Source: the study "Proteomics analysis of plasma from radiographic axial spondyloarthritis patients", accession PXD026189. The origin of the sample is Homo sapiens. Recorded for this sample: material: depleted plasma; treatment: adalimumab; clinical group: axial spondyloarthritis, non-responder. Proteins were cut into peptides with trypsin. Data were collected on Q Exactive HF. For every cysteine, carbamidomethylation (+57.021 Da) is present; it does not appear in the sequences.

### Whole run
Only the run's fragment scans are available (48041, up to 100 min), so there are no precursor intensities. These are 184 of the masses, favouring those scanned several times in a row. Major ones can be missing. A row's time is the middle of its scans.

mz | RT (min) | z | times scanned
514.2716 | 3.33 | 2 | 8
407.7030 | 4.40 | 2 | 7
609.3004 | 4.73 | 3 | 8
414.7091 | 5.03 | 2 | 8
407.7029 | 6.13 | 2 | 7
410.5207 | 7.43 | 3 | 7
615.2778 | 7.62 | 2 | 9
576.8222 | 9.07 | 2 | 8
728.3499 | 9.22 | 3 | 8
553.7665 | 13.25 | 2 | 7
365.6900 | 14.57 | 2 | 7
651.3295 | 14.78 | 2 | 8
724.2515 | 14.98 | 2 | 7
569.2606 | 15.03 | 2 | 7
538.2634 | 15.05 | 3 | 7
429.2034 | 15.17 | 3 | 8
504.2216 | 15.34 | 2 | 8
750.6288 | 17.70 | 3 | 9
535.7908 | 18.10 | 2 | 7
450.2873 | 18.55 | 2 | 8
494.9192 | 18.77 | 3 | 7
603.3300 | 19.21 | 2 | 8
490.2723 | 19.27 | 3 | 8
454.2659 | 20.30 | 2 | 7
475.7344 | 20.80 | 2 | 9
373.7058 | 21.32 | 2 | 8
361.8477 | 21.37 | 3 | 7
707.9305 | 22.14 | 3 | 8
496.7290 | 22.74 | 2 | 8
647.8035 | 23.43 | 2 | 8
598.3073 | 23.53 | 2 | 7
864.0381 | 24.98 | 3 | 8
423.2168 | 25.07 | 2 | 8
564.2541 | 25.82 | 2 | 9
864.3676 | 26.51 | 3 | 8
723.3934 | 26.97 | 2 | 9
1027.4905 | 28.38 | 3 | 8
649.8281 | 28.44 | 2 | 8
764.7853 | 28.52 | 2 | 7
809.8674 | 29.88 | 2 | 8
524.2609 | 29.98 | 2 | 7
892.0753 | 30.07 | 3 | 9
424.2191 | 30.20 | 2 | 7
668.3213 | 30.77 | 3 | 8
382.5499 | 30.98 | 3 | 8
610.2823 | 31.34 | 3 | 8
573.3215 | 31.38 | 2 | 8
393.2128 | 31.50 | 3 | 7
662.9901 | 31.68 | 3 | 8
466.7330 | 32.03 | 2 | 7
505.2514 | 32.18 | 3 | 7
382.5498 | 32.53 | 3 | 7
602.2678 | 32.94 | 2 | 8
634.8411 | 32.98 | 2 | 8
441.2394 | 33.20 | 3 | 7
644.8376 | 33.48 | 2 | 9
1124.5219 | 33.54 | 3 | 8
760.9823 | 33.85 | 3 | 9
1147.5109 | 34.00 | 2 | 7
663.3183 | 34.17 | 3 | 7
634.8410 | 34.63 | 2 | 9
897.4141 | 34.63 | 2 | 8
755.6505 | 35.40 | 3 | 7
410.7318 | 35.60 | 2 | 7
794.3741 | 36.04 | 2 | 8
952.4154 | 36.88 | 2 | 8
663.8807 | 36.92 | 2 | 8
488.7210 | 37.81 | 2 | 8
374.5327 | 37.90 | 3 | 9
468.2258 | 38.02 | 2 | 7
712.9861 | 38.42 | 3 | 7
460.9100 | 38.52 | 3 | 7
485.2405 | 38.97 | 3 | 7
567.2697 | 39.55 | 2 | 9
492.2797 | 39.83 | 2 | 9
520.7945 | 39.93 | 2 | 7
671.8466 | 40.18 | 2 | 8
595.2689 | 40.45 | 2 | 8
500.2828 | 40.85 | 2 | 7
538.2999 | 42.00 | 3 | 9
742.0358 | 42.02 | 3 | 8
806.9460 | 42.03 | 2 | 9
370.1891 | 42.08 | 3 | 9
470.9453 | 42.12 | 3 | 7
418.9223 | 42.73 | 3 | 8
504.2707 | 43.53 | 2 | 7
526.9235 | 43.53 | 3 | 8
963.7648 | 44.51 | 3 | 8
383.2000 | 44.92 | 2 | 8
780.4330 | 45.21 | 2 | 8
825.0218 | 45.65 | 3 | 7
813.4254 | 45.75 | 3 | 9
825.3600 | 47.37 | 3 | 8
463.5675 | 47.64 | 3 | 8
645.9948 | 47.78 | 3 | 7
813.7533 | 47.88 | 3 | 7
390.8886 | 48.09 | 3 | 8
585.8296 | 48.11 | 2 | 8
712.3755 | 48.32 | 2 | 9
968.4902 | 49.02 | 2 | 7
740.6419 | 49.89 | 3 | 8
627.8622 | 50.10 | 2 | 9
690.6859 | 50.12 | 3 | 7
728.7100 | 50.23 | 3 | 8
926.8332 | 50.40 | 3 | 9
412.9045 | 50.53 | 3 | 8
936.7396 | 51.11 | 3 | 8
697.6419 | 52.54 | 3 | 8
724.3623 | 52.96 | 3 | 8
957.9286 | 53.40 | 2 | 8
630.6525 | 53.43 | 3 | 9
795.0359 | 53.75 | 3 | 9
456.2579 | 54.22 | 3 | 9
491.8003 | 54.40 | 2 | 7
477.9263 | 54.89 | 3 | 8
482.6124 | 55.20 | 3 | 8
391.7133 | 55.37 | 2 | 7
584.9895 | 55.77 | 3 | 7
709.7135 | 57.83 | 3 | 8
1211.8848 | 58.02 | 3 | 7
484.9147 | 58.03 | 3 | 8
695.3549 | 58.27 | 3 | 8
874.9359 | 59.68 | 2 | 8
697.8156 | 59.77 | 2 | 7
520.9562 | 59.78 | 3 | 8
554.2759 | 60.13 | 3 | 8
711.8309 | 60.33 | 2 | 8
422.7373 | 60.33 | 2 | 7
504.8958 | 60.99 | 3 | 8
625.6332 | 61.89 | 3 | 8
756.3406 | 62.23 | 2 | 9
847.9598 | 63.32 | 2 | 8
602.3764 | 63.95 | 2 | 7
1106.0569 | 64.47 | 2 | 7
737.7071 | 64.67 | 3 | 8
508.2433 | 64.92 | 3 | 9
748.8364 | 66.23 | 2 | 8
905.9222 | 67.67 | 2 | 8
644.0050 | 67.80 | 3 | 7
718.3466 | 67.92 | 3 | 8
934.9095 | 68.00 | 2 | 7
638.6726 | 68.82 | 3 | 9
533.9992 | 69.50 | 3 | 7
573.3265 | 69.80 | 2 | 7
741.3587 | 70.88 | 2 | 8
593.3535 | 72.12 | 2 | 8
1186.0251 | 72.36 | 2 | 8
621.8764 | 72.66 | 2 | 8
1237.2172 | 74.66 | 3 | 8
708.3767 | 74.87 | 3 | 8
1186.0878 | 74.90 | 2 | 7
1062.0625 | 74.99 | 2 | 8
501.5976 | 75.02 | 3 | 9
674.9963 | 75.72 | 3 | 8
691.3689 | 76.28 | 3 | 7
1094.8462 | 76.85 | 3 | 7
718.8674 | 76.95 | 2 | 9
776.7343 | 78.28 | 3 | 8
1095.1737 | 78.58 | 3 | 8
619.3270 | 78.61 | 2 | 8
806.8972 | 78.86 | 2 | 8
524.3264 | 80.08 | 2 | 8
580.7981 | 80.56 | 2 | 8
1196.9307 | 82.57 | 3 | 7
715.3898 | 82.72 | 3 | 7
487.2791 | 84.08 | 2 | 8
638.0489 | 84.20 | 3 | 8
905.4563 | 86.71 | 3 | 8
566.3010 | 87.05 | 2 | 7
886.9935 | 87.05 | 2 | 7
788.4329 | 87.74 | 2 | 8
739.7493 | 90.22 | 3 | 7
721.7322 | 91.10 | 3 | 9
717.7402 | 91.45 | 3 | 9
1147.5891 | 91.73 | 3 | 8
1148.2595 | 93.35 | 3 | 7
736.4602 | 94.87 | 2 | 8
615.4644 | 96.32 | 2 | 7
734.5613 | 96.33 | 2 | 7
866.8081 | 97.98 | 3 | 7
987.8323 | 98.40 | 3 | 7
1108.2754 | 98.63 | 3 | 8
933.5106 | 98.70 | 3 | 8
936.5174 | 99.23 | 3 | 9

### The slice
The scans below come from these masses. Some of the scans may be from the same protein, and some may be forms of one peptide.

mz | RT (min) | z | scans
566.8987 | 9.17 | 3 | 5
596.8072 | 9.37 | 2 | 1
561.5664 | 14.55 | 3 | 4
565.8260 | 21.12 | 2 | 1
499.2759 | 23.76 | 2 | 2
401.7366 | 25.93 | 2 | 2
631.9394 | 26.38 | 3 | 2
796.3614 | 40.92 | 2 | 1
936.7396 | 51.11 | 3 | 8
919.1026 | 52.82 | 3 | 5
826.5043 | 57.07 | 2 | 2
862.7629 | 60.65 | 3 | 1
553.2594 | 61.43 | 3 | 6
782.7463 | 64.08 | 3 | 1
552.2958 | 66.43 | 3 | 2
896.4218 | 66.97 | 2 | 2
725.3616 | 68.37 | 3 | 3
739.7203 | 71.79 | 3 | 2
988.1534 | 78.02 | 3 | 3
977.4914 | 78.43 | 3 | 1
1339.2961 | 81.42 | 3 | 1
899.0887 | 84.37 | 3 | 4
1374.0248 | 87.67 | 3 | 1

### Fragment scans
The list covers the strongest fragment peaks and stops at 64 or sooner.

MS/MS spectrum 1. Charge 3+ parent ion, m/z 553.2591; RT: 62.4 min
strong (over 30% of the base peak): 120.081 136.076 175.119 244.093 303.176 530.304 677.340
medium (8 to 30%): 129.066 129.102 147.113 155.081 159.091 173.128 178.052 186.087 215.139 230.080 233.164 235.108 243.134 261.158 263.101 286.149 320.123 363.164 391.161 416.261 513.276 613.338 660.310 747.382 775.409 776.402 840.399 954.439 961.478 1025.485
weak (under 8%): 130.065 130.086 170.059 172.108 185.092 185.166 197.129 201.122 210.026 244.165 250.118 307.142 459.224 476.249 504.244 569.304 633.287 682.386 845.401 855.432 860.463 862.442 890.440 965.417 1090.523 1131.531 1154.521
Possible sequences:
1. AGDFLEANYM[Oxidation]NLQR, probability 99%
Assignments: Imm-F (120.08), b2 (129.07), Imm-Y (136.08), y1 (175.12), internal AN (186.09), internal LE-CO (215.14), internal FL-CO (233.16), internal DF-CO (235.11), internal LE (243.13), b3 (244.09), internal FL (261.16), internal DF (263.10), y2-NH3 (286.15), y2 (303.18), internal GDF (320.12), a4 (363.16), b4 (391.16), y3 (416.26), a5 (476.25), b5 (504.24), y4-NH3 (513.28), y4 (530.30), y5-CH4SO (613.34), b6 (633.29), y5-NH3 (660.31), y5 (677.34), y6-CH4SO (776.40), y6 (840.40), y7 (954.44), y8-CH4SO (961.48), y8 (1025.49), y9-CH4SO (1090.52), y9 (1154.52)

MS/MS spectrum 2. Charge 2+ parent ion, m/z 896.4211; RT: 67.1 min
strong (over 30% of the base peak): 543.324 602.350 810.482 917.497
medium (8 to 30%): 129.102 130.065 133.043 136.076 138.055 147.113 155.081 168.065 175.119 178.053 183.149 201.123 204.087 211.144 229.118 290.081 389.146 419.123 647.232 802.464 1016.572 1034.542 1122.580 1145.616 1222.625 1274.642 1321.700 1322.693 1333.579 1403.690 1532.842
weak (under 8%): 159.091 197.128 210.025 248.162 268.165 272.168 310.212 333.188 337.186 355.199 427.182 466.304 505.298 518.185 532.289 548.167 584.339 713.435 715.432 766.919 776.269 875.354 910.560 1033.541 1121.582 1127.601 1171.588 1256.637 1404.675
Possible sequences:
1. DICEEQ[Deamidated]VN[Deamidated]SLPGSITK, probability 99%
Assignments: y1-H2O (129.10), Imm-C(cam) (133.04), y1 (147.11), a2 (201.12), b2 (229.12), y2 (248.16), internal LPG (268.17), internal SLPG (355.20), b3 (389.15), internal CEE (419.12), y5 (505.30), b4 (518.19), internal CEEQ[Deamidated] (548.17), y6-H2O (584.34), y6 (602.35), b5 (647.23), y7 (715.43), b6 (776.27), y8 (802.46), b7 (875.35), y9 (917.50), y10 (1016.57), y11-H2O (1127.60), y11 (1145.62), y12-H2O (1256.64), y12 (1274.64), y13 (1403.69)

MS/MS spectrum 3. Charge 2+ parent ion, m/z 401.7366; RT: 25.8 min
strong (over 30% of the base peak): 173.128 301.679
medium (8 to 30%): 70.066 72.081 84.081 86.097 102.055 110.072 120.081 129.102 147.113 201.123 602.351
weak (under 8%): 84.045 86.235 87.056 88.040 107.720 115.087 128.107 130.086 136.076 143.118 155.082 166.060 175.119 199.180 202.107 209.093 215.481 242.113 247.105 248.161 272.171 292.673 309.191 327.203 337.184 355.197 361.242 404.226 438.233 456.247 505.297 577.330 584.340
Compared with scan 2, the neutral mass is about 989.37 Da lighter. The peaks in common include scan 2's y1, y2, y5 and y6.
Possible sequences:
1. SLPGSITK, probability 99%
Assignments: Imm-P (70.07), Imm-K-NH3 (84.08), Imm-L/I (86.10), y1-H2O (129.10), y1-NH3 (130.09), y1 (147.11), internal PG (155.08), a2 (173.13), b2 (201.12), internal PGS (242.11), y2 (248.16), y6-H2O++ (292.67), y6++ (301.68), a4 (327.20), b4-H2O (337.18), b4 (355.20), y3 (361.24), internal PGSIT (456.25), y5 (505.30), y6-H2O (584.34), y6 (602.35)

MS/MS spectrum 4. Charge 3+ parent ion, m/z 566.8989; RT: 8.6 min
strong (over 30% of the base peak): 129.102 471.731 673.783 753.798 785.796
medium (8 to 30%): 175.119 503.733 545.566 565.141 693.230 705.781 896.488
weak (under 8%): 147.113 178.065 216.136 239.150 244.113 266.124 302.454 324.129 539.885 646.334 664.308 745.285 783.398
Possible sequences:
1. KCCEDGM[Oxidation]RENPMR, probability 20%
2. KCCEDGMRENPM[Oxidation]R, probability 20%
3. other, probability 60%
Assignments, assuming the first: y1 (175.12), y8-CH4SO++ (471.73), y8++ (503.73), parent-CH4SO+++ (545.57), internal CCED (565.14), y11-CH4SO++ (673.78), b5 (693.23), y11++ (705.78), y12-CH4SO++ (753.80), y12++ (785.80)

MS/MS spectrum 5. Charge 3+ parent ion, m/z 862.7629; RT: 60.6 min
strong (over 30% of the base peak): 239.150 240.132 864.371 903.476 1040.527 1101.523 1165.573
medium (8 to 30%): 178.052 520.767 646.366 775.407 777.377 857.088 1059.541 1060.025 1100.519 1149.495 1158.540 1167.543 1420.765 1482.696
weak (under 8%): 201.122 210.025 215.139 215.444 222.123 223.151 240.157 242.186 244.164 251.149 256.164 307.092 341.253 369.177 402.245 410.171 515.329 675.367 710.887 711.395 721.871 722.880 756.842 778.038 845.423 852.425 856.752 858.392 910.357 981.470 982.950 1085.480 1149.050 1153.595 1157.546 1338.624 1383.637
Possible sequences:
1. QKPDGVFQEDAPVIHQEMIGGLR with a sodium ion in place of a proton (+21.982 Da); the site is not settled, probability 90%
Assignments: b2-H2O (239.15), b2-NH3 (240.13), internal IH (251.15), internal PDGV (369.18), y4 (402.25), y5 (515.33), y9++ (520.77), y6 (646.37), y12++ (675.37), y13++ (710.89), y7 (775.41), y21+++ (777.38), parent-H2O+++ (856.75), parent-NH3+++ (857.09), y8 (903.48), y17++ (981.47), y9 (1040.53), b10-NH3 (1149.50), y10 (1153.60), y21++ (1165.57), y13 (1420.77)

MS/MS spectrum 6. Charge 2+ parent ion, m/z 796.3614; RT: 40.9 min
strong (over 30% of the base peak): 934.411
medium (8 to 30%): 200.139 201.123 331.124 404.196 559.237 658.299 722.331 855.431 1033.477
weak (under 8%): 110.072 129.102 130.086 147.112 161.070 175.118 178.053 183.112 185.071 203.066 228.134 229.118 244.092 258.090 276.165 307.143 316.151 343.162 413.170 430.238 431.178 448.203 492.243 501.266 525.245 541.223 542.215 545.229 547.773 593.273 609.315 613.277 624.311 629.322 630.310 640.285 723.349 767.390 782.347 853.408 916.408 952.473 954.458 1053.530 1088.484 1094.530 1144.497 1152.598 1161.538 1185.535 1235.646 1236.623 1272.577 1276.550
Possible sequences:
1. DLSDQVPDTESETR, probability 99%
Assignments: y1 (175.12), internal QV-CO (200.14), a2 (201.12), internal SD (203.07), internal QV (228.13), b2 (229.12), internal DQ (244.09), y2 (276.17), b3 (316.15), internal SDQ (331.12), internal DQV (343.16), b4-H2O (413.17), b4 (431.18), y4 (492.24), b5-H2O (541.22), b5-NH3 (542.22), b5 (559.24), a6 (630.31), b6-H2O (640.29), b6 (658.30), y6 (722.33), y8-H2O (916.41), y8 (934.41), y9 (1033.48), y10-NH3 (1144.50), y10 (1161.54), y11 (1276.55)

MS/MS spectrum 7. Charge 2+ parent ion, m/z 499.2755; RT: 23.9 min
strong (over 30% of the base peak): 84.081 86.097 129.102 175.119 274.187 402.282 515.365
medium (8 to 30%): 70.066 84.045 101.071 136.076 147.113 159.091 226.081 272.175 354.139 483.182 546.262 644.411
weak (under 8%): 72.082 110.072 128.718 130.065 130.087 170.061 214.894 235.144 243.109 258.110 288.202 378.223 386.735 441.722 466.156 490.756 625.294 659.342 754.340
Possible sequences:
1. [Gln->pyro-Glu]-QNQELKVR, probability 99%
Assignments: Imm-V (72.08), a1 (84.05), Imm-K-NH3 (84.08), Imm-L/I (86.10), Imm-Q (101.07), y1 (175.12), b2 (226.08), internal NQ (243.11), internal QE (258.11), y2 (274.19), b3 (354.14), y6-NH3++ (378.22), y6++ (386.74), y3 (402.28), b4-NH3 (466.16), b4 (483.18), parent-NH3++ (490.76), y4 (515.37), y5 (644.41)

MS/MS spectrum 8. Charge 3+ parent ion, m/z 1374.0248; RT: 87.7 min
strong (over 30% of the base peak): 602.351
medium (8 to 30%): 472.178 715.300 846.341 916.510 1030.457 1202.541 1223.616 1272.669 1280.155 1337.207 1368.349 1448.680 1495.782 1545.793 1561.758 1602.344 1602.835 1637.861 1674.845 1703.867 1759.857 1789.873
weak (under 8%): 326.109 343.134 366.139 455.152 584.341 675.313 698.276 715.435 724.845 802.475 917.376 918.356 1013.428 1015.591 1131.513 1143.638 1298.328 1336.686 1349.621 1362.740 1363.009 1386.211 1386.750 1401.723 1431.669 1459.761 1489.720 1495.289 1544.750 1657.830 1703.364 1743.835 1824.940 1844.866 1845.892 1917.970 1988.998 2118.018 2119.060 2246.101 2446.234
Compared with scan 2, this peptide measures about 2328.22 Da heavier. The peaks in common include scan 2's y6, y7 and y8.
Possible sequences:
1. NNNEKDMALTAFVLISLQEAKDICEEQVNSLPGSITK, probability 99%
Assignments: b3-NH3 (326.11), b3 (343.13), b4-NH3 (455.15), b4 (472.18), y6-H2O (584.34), y6 (602.35), b12++ (675.31), b6-NH3 (698.28), b6 (715.30), y7 (715.44), b13++ (724.85), y8 (802.48), b7 (846.34), y9 (916.51), b8 (917.38), b9-NH3 (1013.43), y10 (1015.59), b9 (1030.46), b10 (1131.51), y11 (1143.64), b11 (1202.54), b22++ (1223.62), y12 (1272.67), b23++ (1280.16), y24++ (1336.69), b12 (1349.62), parent-NH3+++ (1368.35), y25++ (1386.21), y13 (1401.72), b13-NH3 (1431.67), b13 (1448.68), y26++ (1459.76), y27++ (1495.29), y27++ M+1 (1495.78), b14-NH3 (1544.75), y28++ (1545.79), b14 (1561.76), y29++ (1602.34), y29++ M+1 (1602.84), y30++ (1637.86), b15-NH3 (1657.83), b15 (1674.85), y31++ (1703.36), y31++ M+1 (1703.87), b31++ (1759.86), y16 (1789.87), y33++ (1824.94), y17 (1917.97), y18 (1989.00), y19 (2118.02), y20 (2246.10), b22 (2446.23)

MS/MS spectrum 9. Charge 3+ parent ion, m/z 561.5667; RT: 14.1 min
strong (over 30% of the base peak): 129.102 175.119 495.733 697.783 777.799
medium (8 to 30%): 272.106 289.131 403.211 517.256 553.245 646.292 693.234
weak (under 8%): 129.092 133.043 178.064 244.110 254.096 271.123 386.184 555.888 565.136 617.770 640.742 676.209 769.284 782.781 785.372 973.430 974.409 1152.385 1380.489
Possible sequences:
1. KCCEDGMRENPMR, probability 99%
Assignments: Imm-C(cam) (133.04), y1 (175.12), b2-H2O (271.12), b2-NH3 (272.11), b2 (289.13), y3-NH3 (386.18), y3 (403.21), y8++ (495.73), y4 (517.26), y9++ (553.25), parent-NH3+++ (555.89), internal CCED (565.14), y10++ (617.77), b10++ (640.74), y5 (646.29), b5-NH3 (676.21), b5 (693.23), y11++ (697.78), y12-NH3++ (769.28), y12++ (777.80), y6-NH3 (785.37), y8-NH3 (973.43)

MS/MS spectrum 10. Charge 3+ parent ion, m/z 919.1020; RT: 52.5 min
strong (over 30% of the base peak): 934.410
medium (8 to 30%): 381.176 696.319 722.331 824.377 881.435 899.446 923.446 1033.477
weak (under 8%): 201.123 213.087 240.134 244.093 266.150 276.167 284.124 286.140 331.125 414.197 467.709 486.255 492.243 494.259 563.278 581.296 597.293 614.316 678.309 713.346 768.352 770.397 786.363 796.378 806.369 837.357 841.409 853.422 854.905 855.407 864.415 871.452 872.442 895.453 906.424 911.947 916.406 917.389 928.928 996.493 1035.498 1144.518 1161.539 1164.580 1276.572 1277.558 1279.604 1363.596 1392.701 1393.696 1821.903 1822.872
Relative to scan 6, the neutral mass is about 1163.58 Da heavier. The peaks in common include scan 6's y2, y4, y6, y8, y9, y10 and y11. Shifted by that mass: that scan's b2 to 1392.70 (b13 here).
Possible sequences:
1. EGVQKEDIPPADLSDQVPDTESETR, probability 99%
Assignments: internal LS (201.12), internal PD (213.09), internal DQ (244.09), internal PPA (266.15), y2 (276.17), internal PAD (284.12), b3 (286.14), internal SDQ (331.13), internal PPAD (381.18), b4 (414.20), y8++ (467.71), internal KEDI (486.26), y4 (492.24), internal PPADL (494.26), internal PPADLS (581.30), y6 (722.33), b7-H2O (768.35), b7 (786.36), y7 (837.36), a8 (871.45), b8-H2O (881.44), b8 (899.45), y8-H2O (916.41), y8-NH3 (917.39), y17++ (928.93), y8 (934.41), b9 (996.49), y9 (1033.48), y10-NH3 (1144.52), y10 (1161.54), b11 (1164.58), y11 (1276.57), b12 (1279.60), y12 (1363.60), b13 (1392.70), b13 M+1 (1393.70)

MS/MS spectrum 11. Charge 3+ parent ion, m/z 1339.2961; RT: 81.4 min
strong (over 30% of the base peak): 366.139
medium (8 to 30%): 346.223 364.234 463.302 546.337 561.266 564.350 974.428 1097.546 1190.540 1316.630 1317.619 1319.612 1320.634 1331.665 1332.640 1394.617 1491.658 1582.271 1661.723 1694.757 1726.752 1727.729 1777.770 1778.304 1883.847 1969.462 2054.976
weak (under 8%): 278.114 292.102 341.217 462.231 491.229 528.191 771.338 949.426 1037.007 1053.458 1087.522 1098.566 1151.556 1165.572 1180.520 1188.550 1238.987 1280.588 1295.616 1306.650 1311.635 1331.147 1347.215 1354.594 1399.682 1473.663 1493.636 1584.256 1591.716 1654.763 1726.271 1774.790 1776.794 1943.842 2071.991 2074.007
Possible sequences:
1. HLIVTPSGCGEQNM[Oxidation]IGMTPTVIAVH[Oxidation]YLDETEQWEK, probability 15%
2. HLIVTPSGCGEQNM[Oxidation]IGM[Oxidation]TPTVIAVHYLDETEQWEK, probability 10%
3. HLIVTPSGCGEQNMIGM[Oxidation]TPTVIAVH[Oxidation]YLDETEQWEK, probability 10%
4. other, probability 65%
Assignments, assuming the first: b3-H2O (346.22), b3 (364.23), y3 (462.23), b4 (463.30), b5-H2O (546.34), b5 (564.35), y7 (949.43), b11 (1151.56), y17 (2074.01)

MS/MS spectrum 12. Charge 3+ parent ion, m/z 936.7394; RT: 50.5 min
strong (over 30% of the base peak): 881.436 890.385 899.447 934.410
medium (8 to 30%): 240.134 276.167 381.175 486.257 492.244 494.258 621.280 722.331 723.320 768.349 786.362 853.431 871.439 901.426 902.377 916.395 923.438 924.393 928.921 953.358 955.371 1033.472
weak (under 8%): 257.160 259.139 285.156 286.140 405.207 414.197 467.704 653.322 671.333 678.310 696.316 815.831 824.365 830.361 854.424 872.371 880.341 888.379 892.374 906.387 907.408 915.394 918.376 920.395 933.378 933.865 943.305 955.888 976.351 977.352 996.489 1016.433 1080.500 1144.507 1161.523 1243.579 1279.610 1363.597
Relative to scan 10, this peptide measures about 52.91 Da heavier. Recurring here: that scan's y2, y4, y6, y8, y8++, y9, y10 and y12. Shifted by that mass, divided by the ion's charge: that scan's y17++ to 955.37.
Possible sequences:
1. EGVQKEDIPPADLSDQVPDTESETR + an iron(III) ion in place of three protons (+52.911 Da) (site open), probability 90%
Assignments: internal QK (257.16), y2-NH3 (259.14), y2 (276.17), internal GVQ (285.16), b3 (286.14), y3 (405.21), b4 (414.20), y8++ (467.70), internal KEDI (486.26), y4 (492.24), y5 (621.28), b6-H2O (653.32), b6 (671.33), y6 (722.33), b13++ (723.32), b7-H2O (768.35), b7 (786.36), b15-NH3++ (815.83), b8-H2O (881.44), b16++ (888.38), b8 (899.45), y8-H2O (916.40), y8 (934.41), y17++ (955.37), b9 (996.49), y9-NH3 (1016.43), y9 (1033.47), y10-NH3 (1144.51), y10 (1161.52), y12 (1363.60)

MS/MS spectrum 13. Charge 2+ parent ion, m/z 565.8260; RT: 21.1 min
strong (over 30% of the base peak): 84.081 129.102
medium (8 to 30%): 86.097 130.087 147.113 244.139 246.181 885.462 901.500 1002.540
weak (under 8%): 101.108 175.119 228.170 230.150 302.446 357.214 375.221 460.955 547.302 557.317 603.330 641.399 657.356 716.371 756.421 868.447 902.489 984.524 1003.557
Possible sequences:
1. KTGLQEVEVK, probability 99%
Assignments: Imm-K-NH3 (84.08), Imm-L/I (86.10), a1 (101.11), y1-H2O (129.10), y1-NH3 (130.09), y1 (147.11), y2-H2O (228.17), b2 (230.15), y2 (246.18), y3-H2O (357.21), y3 (375.22), parent-NH3++ (557.32), y5 (603.33), b6 (657.36), b7 (756.42), b8-NH3 (868.45), b8 (885.46), y8 (901.50), b9 (984.52), y9 (1002.54)

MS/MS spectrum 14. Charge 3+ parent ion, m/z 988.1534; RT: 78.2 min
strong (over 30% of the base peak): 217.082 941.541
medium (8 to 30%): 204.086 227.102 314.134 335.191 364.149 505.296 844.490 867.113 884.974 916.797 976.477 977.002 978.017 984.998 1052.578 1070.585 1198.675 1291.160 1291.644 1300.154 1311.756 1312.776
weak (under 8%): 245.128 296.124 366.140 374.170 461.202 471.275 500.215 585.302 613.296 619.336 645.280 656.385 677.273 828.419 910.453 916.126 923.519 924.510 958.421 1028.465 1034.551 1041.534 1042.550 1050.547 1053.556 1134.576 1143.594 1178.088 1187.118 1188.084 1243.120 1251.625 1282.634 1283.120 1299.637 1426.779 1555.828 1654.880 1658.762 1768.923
Possible sequences:
1. SEFPESW[Dioxidation]LWNVEDLKEPPKNGISTK, probability 60%
2. SEFPESWLW[Dioxidation]NVEDLKEPPKNGISTK, probability 25%
Assignments, assuming the first: b2 (217.08), internal PE (227.10), internal FP (245.13), internal PES-H2O (296.12), internal PES (314.13), y3 (335.19), b3 (364.15), internal EFP (374.17), b4 (461.20), y9++ (471.28), y5 (505.30), y6 (619.34), y12++ (656.39), b6 (677.27), y8 (844.49), y16++ (884.97), y23+++ (916.13), y9-H2O (923.52), y9-NH3 (924.51), y9 (941.54), y17++ (978.02), y18++ (1034.55), y10-H2O (1052.58), y10-NH3 (1053.56), y10 (1070.59), y19-H2O++ (1134.58), y19++ (1143.59), y20-H2O++ (1178.09), y20++ (1187.12), y11 (1198.68), y21-NH3++ (1243.12), y21++ (1251.63), y22-H2O++ (1291.16), y22-NH3++ (1291.64), y22++ (1300.15), y12 (1311.76), y13 (1426.78), y14 (1555.83), y15 (1654.88), y16 (1768.92)

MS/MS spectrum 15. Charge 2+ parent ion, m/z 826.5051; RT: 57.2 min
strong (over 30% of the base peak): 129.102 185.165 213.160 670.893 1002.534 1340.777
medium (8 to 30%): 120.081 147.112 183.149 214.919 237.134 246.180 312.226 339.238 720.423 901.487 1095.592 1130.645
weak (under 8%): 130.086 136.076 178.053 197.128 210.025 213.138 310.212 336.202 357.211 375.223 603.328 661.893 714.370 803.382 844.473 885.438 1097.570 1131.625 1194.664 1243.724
Against scan 13, the neutral mass is about 521.36 Da heavier. Shared peaks include that scan's y1, y2, y3, y5, y8 and y9.
Possible sequences:
1. VIVPLKTGLQEVEVK, probability 99%
Assignments: y1-H2O (129.10), y1-NH3 (130.09), y1 (147.11), a2 (185.17), internal VP (197.13), b2 (213.16), y2 (246.18), internal IVP (310.21), b3 (312.23), internal PLK (339.24), y3-H2O (357.21), y3 (375.22), y5 (603.33), y12-H2O++ (661.89), y12++ (670.89), y6-NH3 (714.37), y13++ (720.42), y7 (844.47), y8 (901.49), y9 (1002.53), y10 (1130.65), y11 (1243.72), y12 (1340.78)

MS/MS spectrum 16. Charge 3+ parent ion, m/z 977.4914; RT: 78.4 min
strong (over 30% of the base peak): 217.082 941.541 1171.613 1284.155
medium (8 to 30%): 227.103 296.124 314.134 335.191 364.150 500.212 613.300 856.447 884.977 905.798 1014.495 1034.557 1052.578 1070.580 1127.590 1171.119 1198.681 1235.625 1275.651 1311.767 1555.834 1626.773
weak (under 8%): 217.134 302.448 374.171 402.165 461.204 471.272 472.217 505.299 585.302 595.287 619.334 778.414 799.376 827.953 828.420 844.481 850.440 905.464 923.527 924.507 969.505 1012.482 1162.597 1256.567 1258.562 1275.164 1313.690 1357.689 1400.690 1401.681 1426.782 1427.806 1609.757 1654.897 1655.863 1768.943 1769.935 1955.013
Possible sequences:
1. SEFPESWLWNVEDLKEPPKNGISTK, probability 99%
Assignments: b2 (217.08), internal PE (227.10), internal PES-H2O (296.12), internal PES (314.13), y3 (335.19), b3 (364.15), internal EFP (374.17), b4 (461.20), y9++ (471.27), internal PESW (500.21), y5 (505.30), internal PESWL (613.30), y6 (619.33), y14++ (778.41), internal PESWLW (799.38), y15++ (827.95), y8 (844.48), y16++ (884.98), y23+++ (905.46), y23+++ M+1 (905.80), y9-H2O (923.53), y9-NH3 (924.51), y9 (941.54), y17-NH3++ (969.51), y18++ (1034.56), y10-H2O (1052.58), y10 (1070.58), y19++ (1127.59), y20-NH3++ (1162.60), y20++ (1171.12), y20++ M+1 (1171.61), y11 (1198.68), y21++ (1235.63), b10-H2O (1258.56), y22-H2O++ (1275.16), y22-NH3++ (1275.65), y22++ (1284.16), y12 (1311.77), y23++ (1357.69), y13 (1426.78), y14 (1555.83), y15 (1654.90), y16 (1768.94), y16 M+1 (1769.94), y17 (1955.01)

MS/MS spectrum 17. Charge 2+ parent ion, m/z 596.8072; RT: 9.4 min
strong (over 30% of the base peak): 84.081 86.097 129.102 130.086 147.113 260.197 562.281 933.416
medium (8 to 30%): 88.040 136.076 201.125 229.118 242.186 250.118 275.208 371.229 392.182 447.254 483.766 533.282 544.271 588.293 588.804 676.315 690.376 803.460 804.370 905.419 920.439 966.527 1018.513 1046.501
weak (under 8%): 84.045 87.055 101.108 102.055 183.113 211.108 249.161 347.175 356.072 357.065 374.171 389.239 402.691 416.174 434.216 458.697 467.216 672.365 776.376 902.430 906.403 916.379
Possible sequences:
1. NYRQNQELK, probability 99%
Assignments: Imm-E-H2O (84.05), Imm-K-NH3 (84.08), Imm-L/I (86.10), a1 (87.06), Imm-K (101.11), Imm-E (102.06), y1-H2O (129.10), y1-NH3 (130.09), Imm-Y (136.08), y1 (147.11), y2-H2O (242.19), a2 (250.12), y2 (260.20), y3-H2O (371.23), y3 (389.24), b6++ (402.69), b3 (434.22), b7-NH3++ (458.70), b7++ (467.22), parent-NH3++ (588.29), b5 (676.32), a6 (776.38), b6 (804.37), a7 (905.42), b7 (933.42), a8 (1018.51), b8 (1046.50)

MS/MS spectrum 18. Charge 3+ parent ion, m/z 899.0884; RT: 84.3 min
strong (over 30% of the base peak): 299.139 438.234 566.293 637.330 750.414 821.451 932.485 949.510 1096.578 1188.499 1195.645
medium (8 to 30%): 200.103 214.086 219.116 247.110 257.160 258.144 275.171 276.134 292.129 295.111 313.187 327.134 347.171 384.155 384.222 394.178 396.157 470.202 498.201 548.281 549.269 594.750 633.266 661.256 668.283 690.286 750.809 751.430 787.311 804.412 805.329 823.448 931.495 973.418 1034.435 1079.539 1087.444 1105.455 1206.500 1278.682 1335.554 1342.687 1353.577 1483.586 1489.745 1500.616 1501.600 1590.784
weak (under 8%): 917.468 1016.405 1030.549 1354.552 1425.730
Possible sequences:
1. YYGGGYGSTQATFM[Oxidation]VFQALAQYQK, probability 99%
Assignments: internal QA (200.10), internal M[Oxidation]V-CO (219.12), internal M[Oxidation]V (247.11), y2-H2O (257.16), y2-NH3 (258.14), y2 (275.17), internal FQ (276.13), internal QY (292.13), internal FM[Oxidation] (295.11), a2 (299.14), internal QAL (313.19), b2 (327.13), internal FQA (347.17), b3 (384.16), internal QALA (384.22), internal FM[Oxidation]V (394.18), internal TFM[Oxidation] (396.16), y3 (438.23), a5 (470.20), b5 (498.20), y4-H2O (548.28), y4-NH3 (549.27), y4 (566.29), a6 (633.27), y5 (637.33), b6 (661.26), y6 (750.41), b8-H2O (787.31), y7 (821.45), y8-NH3 (932.49), y8 (949.51), b10-H2O (1016.41), b11-H2O (1087.44), y9 (1096.58), b11 (1105.46), b12-H2O (1188.50), y10 (1195.65), b12 (1206.50), y11-CH4SO (1278.68), b13-H2O (1335.55), y11 (1342.69), b13 (1353.58), b14-NH3 (1483.59), y12 (1489.75), b14 (1500.62), y13 (1590.78)

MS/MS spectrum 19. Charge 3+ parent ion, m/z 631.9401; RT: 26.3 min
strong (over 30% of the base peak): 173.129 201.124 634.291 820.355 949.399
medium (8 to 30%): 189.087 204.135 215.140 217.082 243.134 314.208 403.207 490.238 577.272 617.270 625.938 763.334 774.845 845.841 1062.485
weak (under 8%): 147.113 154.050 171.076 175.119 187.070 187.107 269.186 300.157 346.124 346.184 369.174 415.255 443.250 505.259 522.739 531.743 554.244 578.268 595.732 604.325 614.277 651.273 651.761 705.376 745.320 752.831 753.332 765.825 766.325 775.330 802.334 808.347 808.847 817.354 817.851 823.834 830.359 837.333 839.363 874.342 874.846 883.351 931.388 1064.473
Possible sequences:
1. SEETKENEGFTVTAEGK, carrying a calcium ion in place of two protons (+37.947 Da) at an undetermined site, probability 40%
2. other, probability 60%
Assignments: y1 (147.11), y2-NH3 (187.11), a2 (189.09), y2 (204.14), b2 (217.08), b3 (346.12), y5 (505.26), y6 (604.33), parent-H2O+++ (625.94), y12-H2O++ (651.27), y12-NH3++ (651.76), y7 (705.38), y14-NH3++ (766.33), y14++ (774.85), y15-H2O++ (830.36), b15-NH3++ (837.33), y15++ (839.36), b15++ (845.84), b16++ (874.34), b16++ M+1 (874.85)

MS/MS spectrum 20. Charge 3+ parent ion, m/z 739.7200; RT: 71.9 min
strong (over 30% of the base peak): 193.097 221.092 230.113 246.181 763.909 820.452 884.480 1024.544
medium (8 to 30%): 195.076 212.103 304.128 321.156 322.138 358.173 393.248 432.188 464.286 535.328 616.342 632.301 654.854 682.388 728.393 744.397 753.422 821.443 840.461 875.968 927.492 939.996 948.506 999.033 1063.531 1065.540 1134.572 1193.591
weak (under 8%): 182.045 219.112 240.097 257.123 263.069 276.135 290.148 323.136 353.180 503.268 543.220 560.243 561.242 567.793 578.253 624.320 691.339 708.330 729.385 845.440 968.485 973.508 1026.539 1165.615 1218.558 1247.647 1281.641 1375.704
Possible sequences:
1. GYTQQLAFRQPSSAFAAFVK, probability 99%
Assignments: a2 (193.10), internal TQ-H2O (212.10), internal AF (219.11), b2 (221.09), internal TQ (230.11), y2 (246.18), internal QQ (257.12), internal AFA (290.15), b3-H2O (304.13), b3 (322.14), internal TQQ (358.17), y3 (393.25), b4-H2O (432.19), y4 (464.29), internal AFRQ (503.27), y5 (535.33), b5-H2O (560.24), y11-H2O++ (567.79), b5 (578.25), y12++ (654.85), y6 (682.39), b6 (691.34), y13++ (728.39), y7 (753.42), y14++ (763.91), y15++ (820.45), y8 (840.46), y16-NH3++ (875.97), y16++ (884.48), y9 (927.49), y17-NH3++ (940.00), y17++ (948.51), y18++ (999.03), y10 (1024.54), b9 (1065.54), a10 (1165.62), b10 (1193.59)

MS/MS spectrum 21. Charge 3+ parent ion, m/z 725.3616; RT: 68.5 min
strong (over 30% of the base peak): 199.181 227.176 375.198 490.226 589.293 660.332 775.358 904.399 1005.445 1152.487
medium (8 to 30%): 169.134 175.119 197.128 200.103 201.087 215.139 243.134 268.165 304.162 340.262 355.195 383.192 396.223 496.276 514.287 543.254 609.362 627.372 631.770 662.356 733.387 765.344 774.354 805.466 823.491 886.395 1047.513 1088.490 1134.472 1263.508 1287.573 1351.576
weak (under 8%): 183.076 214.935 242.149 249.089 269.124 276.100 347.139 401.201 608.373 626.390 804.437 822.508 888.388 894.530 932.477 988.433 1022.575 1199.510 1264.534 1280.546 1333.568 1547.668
Possible sequences:
1. ILLQ[Deamidated]GTPVAQM[Oxidation]TEDAVDAER, probability 95%
Assignments: internal PV-CO (169.13), y1 (175.12), internal AE-H2O (183.08), internal PV (197.13), a2 (199.18), internal AQ (200.10), internal AE (201.09), internal LQ[Deamidated]-CO (215.14), b2 (227.18), internal LQ[Deamidated] (243.13), internal M[Oxidation]T (249.09), internal PVA (268.17), internal QM[Oxidation] (276.10), y2 (304.16), b3 (340.26), internal AQM[Oxidation] (347.14), internal GTPV (355.20), y3 (375.20), internal PVAQ (396.22), internal LQ[Deamidated]GT (401.20), y4 (490.23), y5 (589.29), b6-H2O (609.36), b6 (627.37), y11-H2O++ (631.77), y6 (660.33), y14-H2O++ (765.34), y14++ (774.35), y7 (775.36), b8 (823.49), y8-H2O (886.40), b9 (894.53), y8 (904.40), y9-NH3 (988.43), y9 (1005.45), y10-CH4SO (1088.49), y10-H2O (1134.47), y10 (1152.49), y11-NH3 (1263.51), y11 (1280.55), y12-CH4SO (1287.57), y12-H2O (1333.57), y12 (1351.58)

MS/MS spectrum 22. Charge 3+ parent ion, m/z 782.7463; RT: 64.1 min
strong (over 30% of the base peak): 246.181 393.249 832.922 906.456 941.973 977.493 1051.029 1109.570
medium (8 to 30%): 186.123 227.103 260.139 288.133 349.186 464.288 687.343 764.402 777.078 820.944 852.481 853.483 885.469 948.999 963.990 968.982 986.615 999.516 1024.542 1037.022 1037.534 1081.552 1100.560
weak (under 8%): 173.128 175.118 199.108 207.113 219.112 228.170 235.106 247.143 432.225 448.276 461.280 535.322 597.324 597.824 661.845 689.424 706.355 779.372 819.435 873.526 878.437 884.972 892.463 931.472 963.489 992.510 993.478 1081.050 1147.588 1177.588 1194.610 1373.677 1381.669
Relative to scan 20, the neutral mass is about 129.08 Da heavier. Recurring here: scan 20's y2, y3, y4, y5 and y10. Shifted by that mass, divided by the ion's charge: that scan's y15++ to 884.97 (y16++ here), y16++ to 949.00 (y17++ here).
Possible sequences:
1. KGYTQQLAFRQ[Deamidated]PSSAFAAFVK, probability 90%
Assignments: b2 (186.12), internal Q[Deamidated]P-CO (199.11), internal AF (219.11), internal Q[Deamidated]P (227.10), y2-H2O (228.17), y2 (246.18), internal FV (247.14), b3 (349.19), y3 (393.25), b4-H2O (432.23), y4 (464.29), y5 (535.32), b10++ (597.32), b10++ M+1 (597.82), b11++ (661.85), b6 (706.36), y14++ (764.40), parent-NH3+++ (777.08), b7 (819.44), y15++ (820.94), b15++ (832.92), y16++ (884.97), b16++ (906.46), b17++ (941.97), y17++ (949.00), b18-NH3++ (968.98), b18++ (977.49), y18++ (999.52), y10 (1024.54), b9 (1037.53), b19++ (1051.03), y19++ (1081.05), y19++ M+1 (1081.55), b20++ (1100.56), y20++ (1109.57)

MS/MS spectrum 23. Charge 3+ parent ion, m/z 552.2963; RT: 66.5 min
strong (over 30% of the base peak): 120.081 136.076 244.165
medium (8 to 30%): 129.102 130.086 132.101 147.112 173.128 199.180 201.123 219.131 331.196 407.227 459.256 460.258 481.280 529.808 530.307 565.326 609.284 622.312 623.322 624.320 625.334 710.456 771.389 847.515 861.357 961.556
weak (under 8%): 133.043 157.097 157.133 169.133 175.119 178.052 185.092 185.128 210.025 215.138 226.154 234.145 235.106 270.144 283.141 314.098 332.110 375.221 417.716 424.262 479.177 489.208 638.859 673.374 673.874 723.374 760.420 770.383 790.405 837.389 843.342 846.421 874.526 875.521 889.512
Possible sequences:
1. VRVELLHNPAFCSL, probability 99%
Assignments: b2-NH3++ (120.08), y1 (132.10), Imm-C(cam) (133.04), y2-H2O (201.12), y2 (219.13), internal NPA (283.14), b7++ (424.26), b8++ (481.28), b9++ (529.81), b9++ M+1 (530.31), b10++ (565.33), b11++ (638.86), b6 (710.46), b7 (847.52), b8 (961.56)

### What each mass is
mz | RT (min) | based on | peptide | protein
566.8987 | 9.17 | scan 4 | KCCEDGM[Oxidation]RENPMR (only a guess) | C3, if the peptide is right
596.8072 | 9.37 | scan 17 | NYRQNQELK | C3
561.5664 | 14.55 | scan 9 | KCCEDGMRENPMR | C3
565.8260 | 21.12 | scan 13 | KTGLQEVEVK | C3
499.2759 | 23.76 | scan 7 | [Gln->pyro-Glu]-QNQELKVR | C3
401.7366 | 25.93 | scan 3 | SLPGSITK | C3
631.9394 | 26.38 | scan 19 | SEETKENEGFTVTAEGK with a calcium ion in place of two protons (+37.947 Da) (unlocalised) (only a guess) | C3, if the peptide is right
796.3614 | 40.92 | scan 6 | DLSDQVPDTESETR | C3
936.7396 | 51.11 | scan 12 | EGVQKEDIPPADLSDQVPDTESETR plus an iron(III) ion in place of three protons (+52.911 Da), site not determined | C3
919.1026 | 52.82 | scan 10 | EGVQKEDIPPADLSDQVPDTESETR | C3
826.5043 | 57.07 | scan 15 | VIVPLKTGLQEVEVK | C3
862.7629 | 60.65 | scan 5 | QKPDGVFQEDAPVIHQEMIGGLR and a sodium ion in place of a proton (+21.982 Da), position not fixed by the fragments | C3
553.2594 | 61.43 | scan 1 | AGDFLEANYM[Oxidation]NLQR | C3
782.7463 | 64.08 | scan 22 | KGYTQQLAFRQ[Deamidated]PSSAFAAFVK | C3
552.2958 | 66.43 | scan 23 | VRVELLHNPAFCSL | C3
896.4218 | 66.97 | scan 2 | DICEEQ[Deamidated]VN[Deamidated]SLPGSITK | C3
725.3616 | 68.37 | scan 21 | ILLQ[Deamidated]GTPVAQM[Oxidation]TEDAVDAER | C3
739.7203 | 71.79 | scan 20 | GYTQQLAFRQPSSAFAAFVK | C3
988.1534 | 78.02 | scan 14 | SEFPESW[Dioxidation]LWNVEDLKEPPKNGISTK (site uncertain) | C3
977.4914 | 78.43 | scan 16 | SEFPESWLWNVEDLKEPPKNGISTK | C3
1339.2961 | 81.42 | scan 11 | HLIVTPSGCGEQNM[Oxidation]IGMTPTVIAVH[Oxidation]YLDETEQWEK (only a guess) | C3, if the peptide is right
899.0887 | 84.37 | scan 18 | YYGGGYGSTQATFM[Oxidation]VFQALAQYQK | C3
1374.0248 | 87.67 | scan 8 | NNNEKDMALTAFVLISLQEAKDICEEQVNSLPGSITK | C3

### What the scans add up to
- Scans 1, 2, 3, 5, 6, 7, 8, 9, 10, 12, 13, 14, 15, 16, 17, 18, 20, 21, 22 and 23: 18 peptides of Complement C3 (C3, P01024). These scans cover residues 692-704, 765-789, 853-875, 899-913, 955-999, 1051-1071, 1112-1185 and 1261-1284 of its 1663 residues. Scans 4, 11 and 19 may belong here too.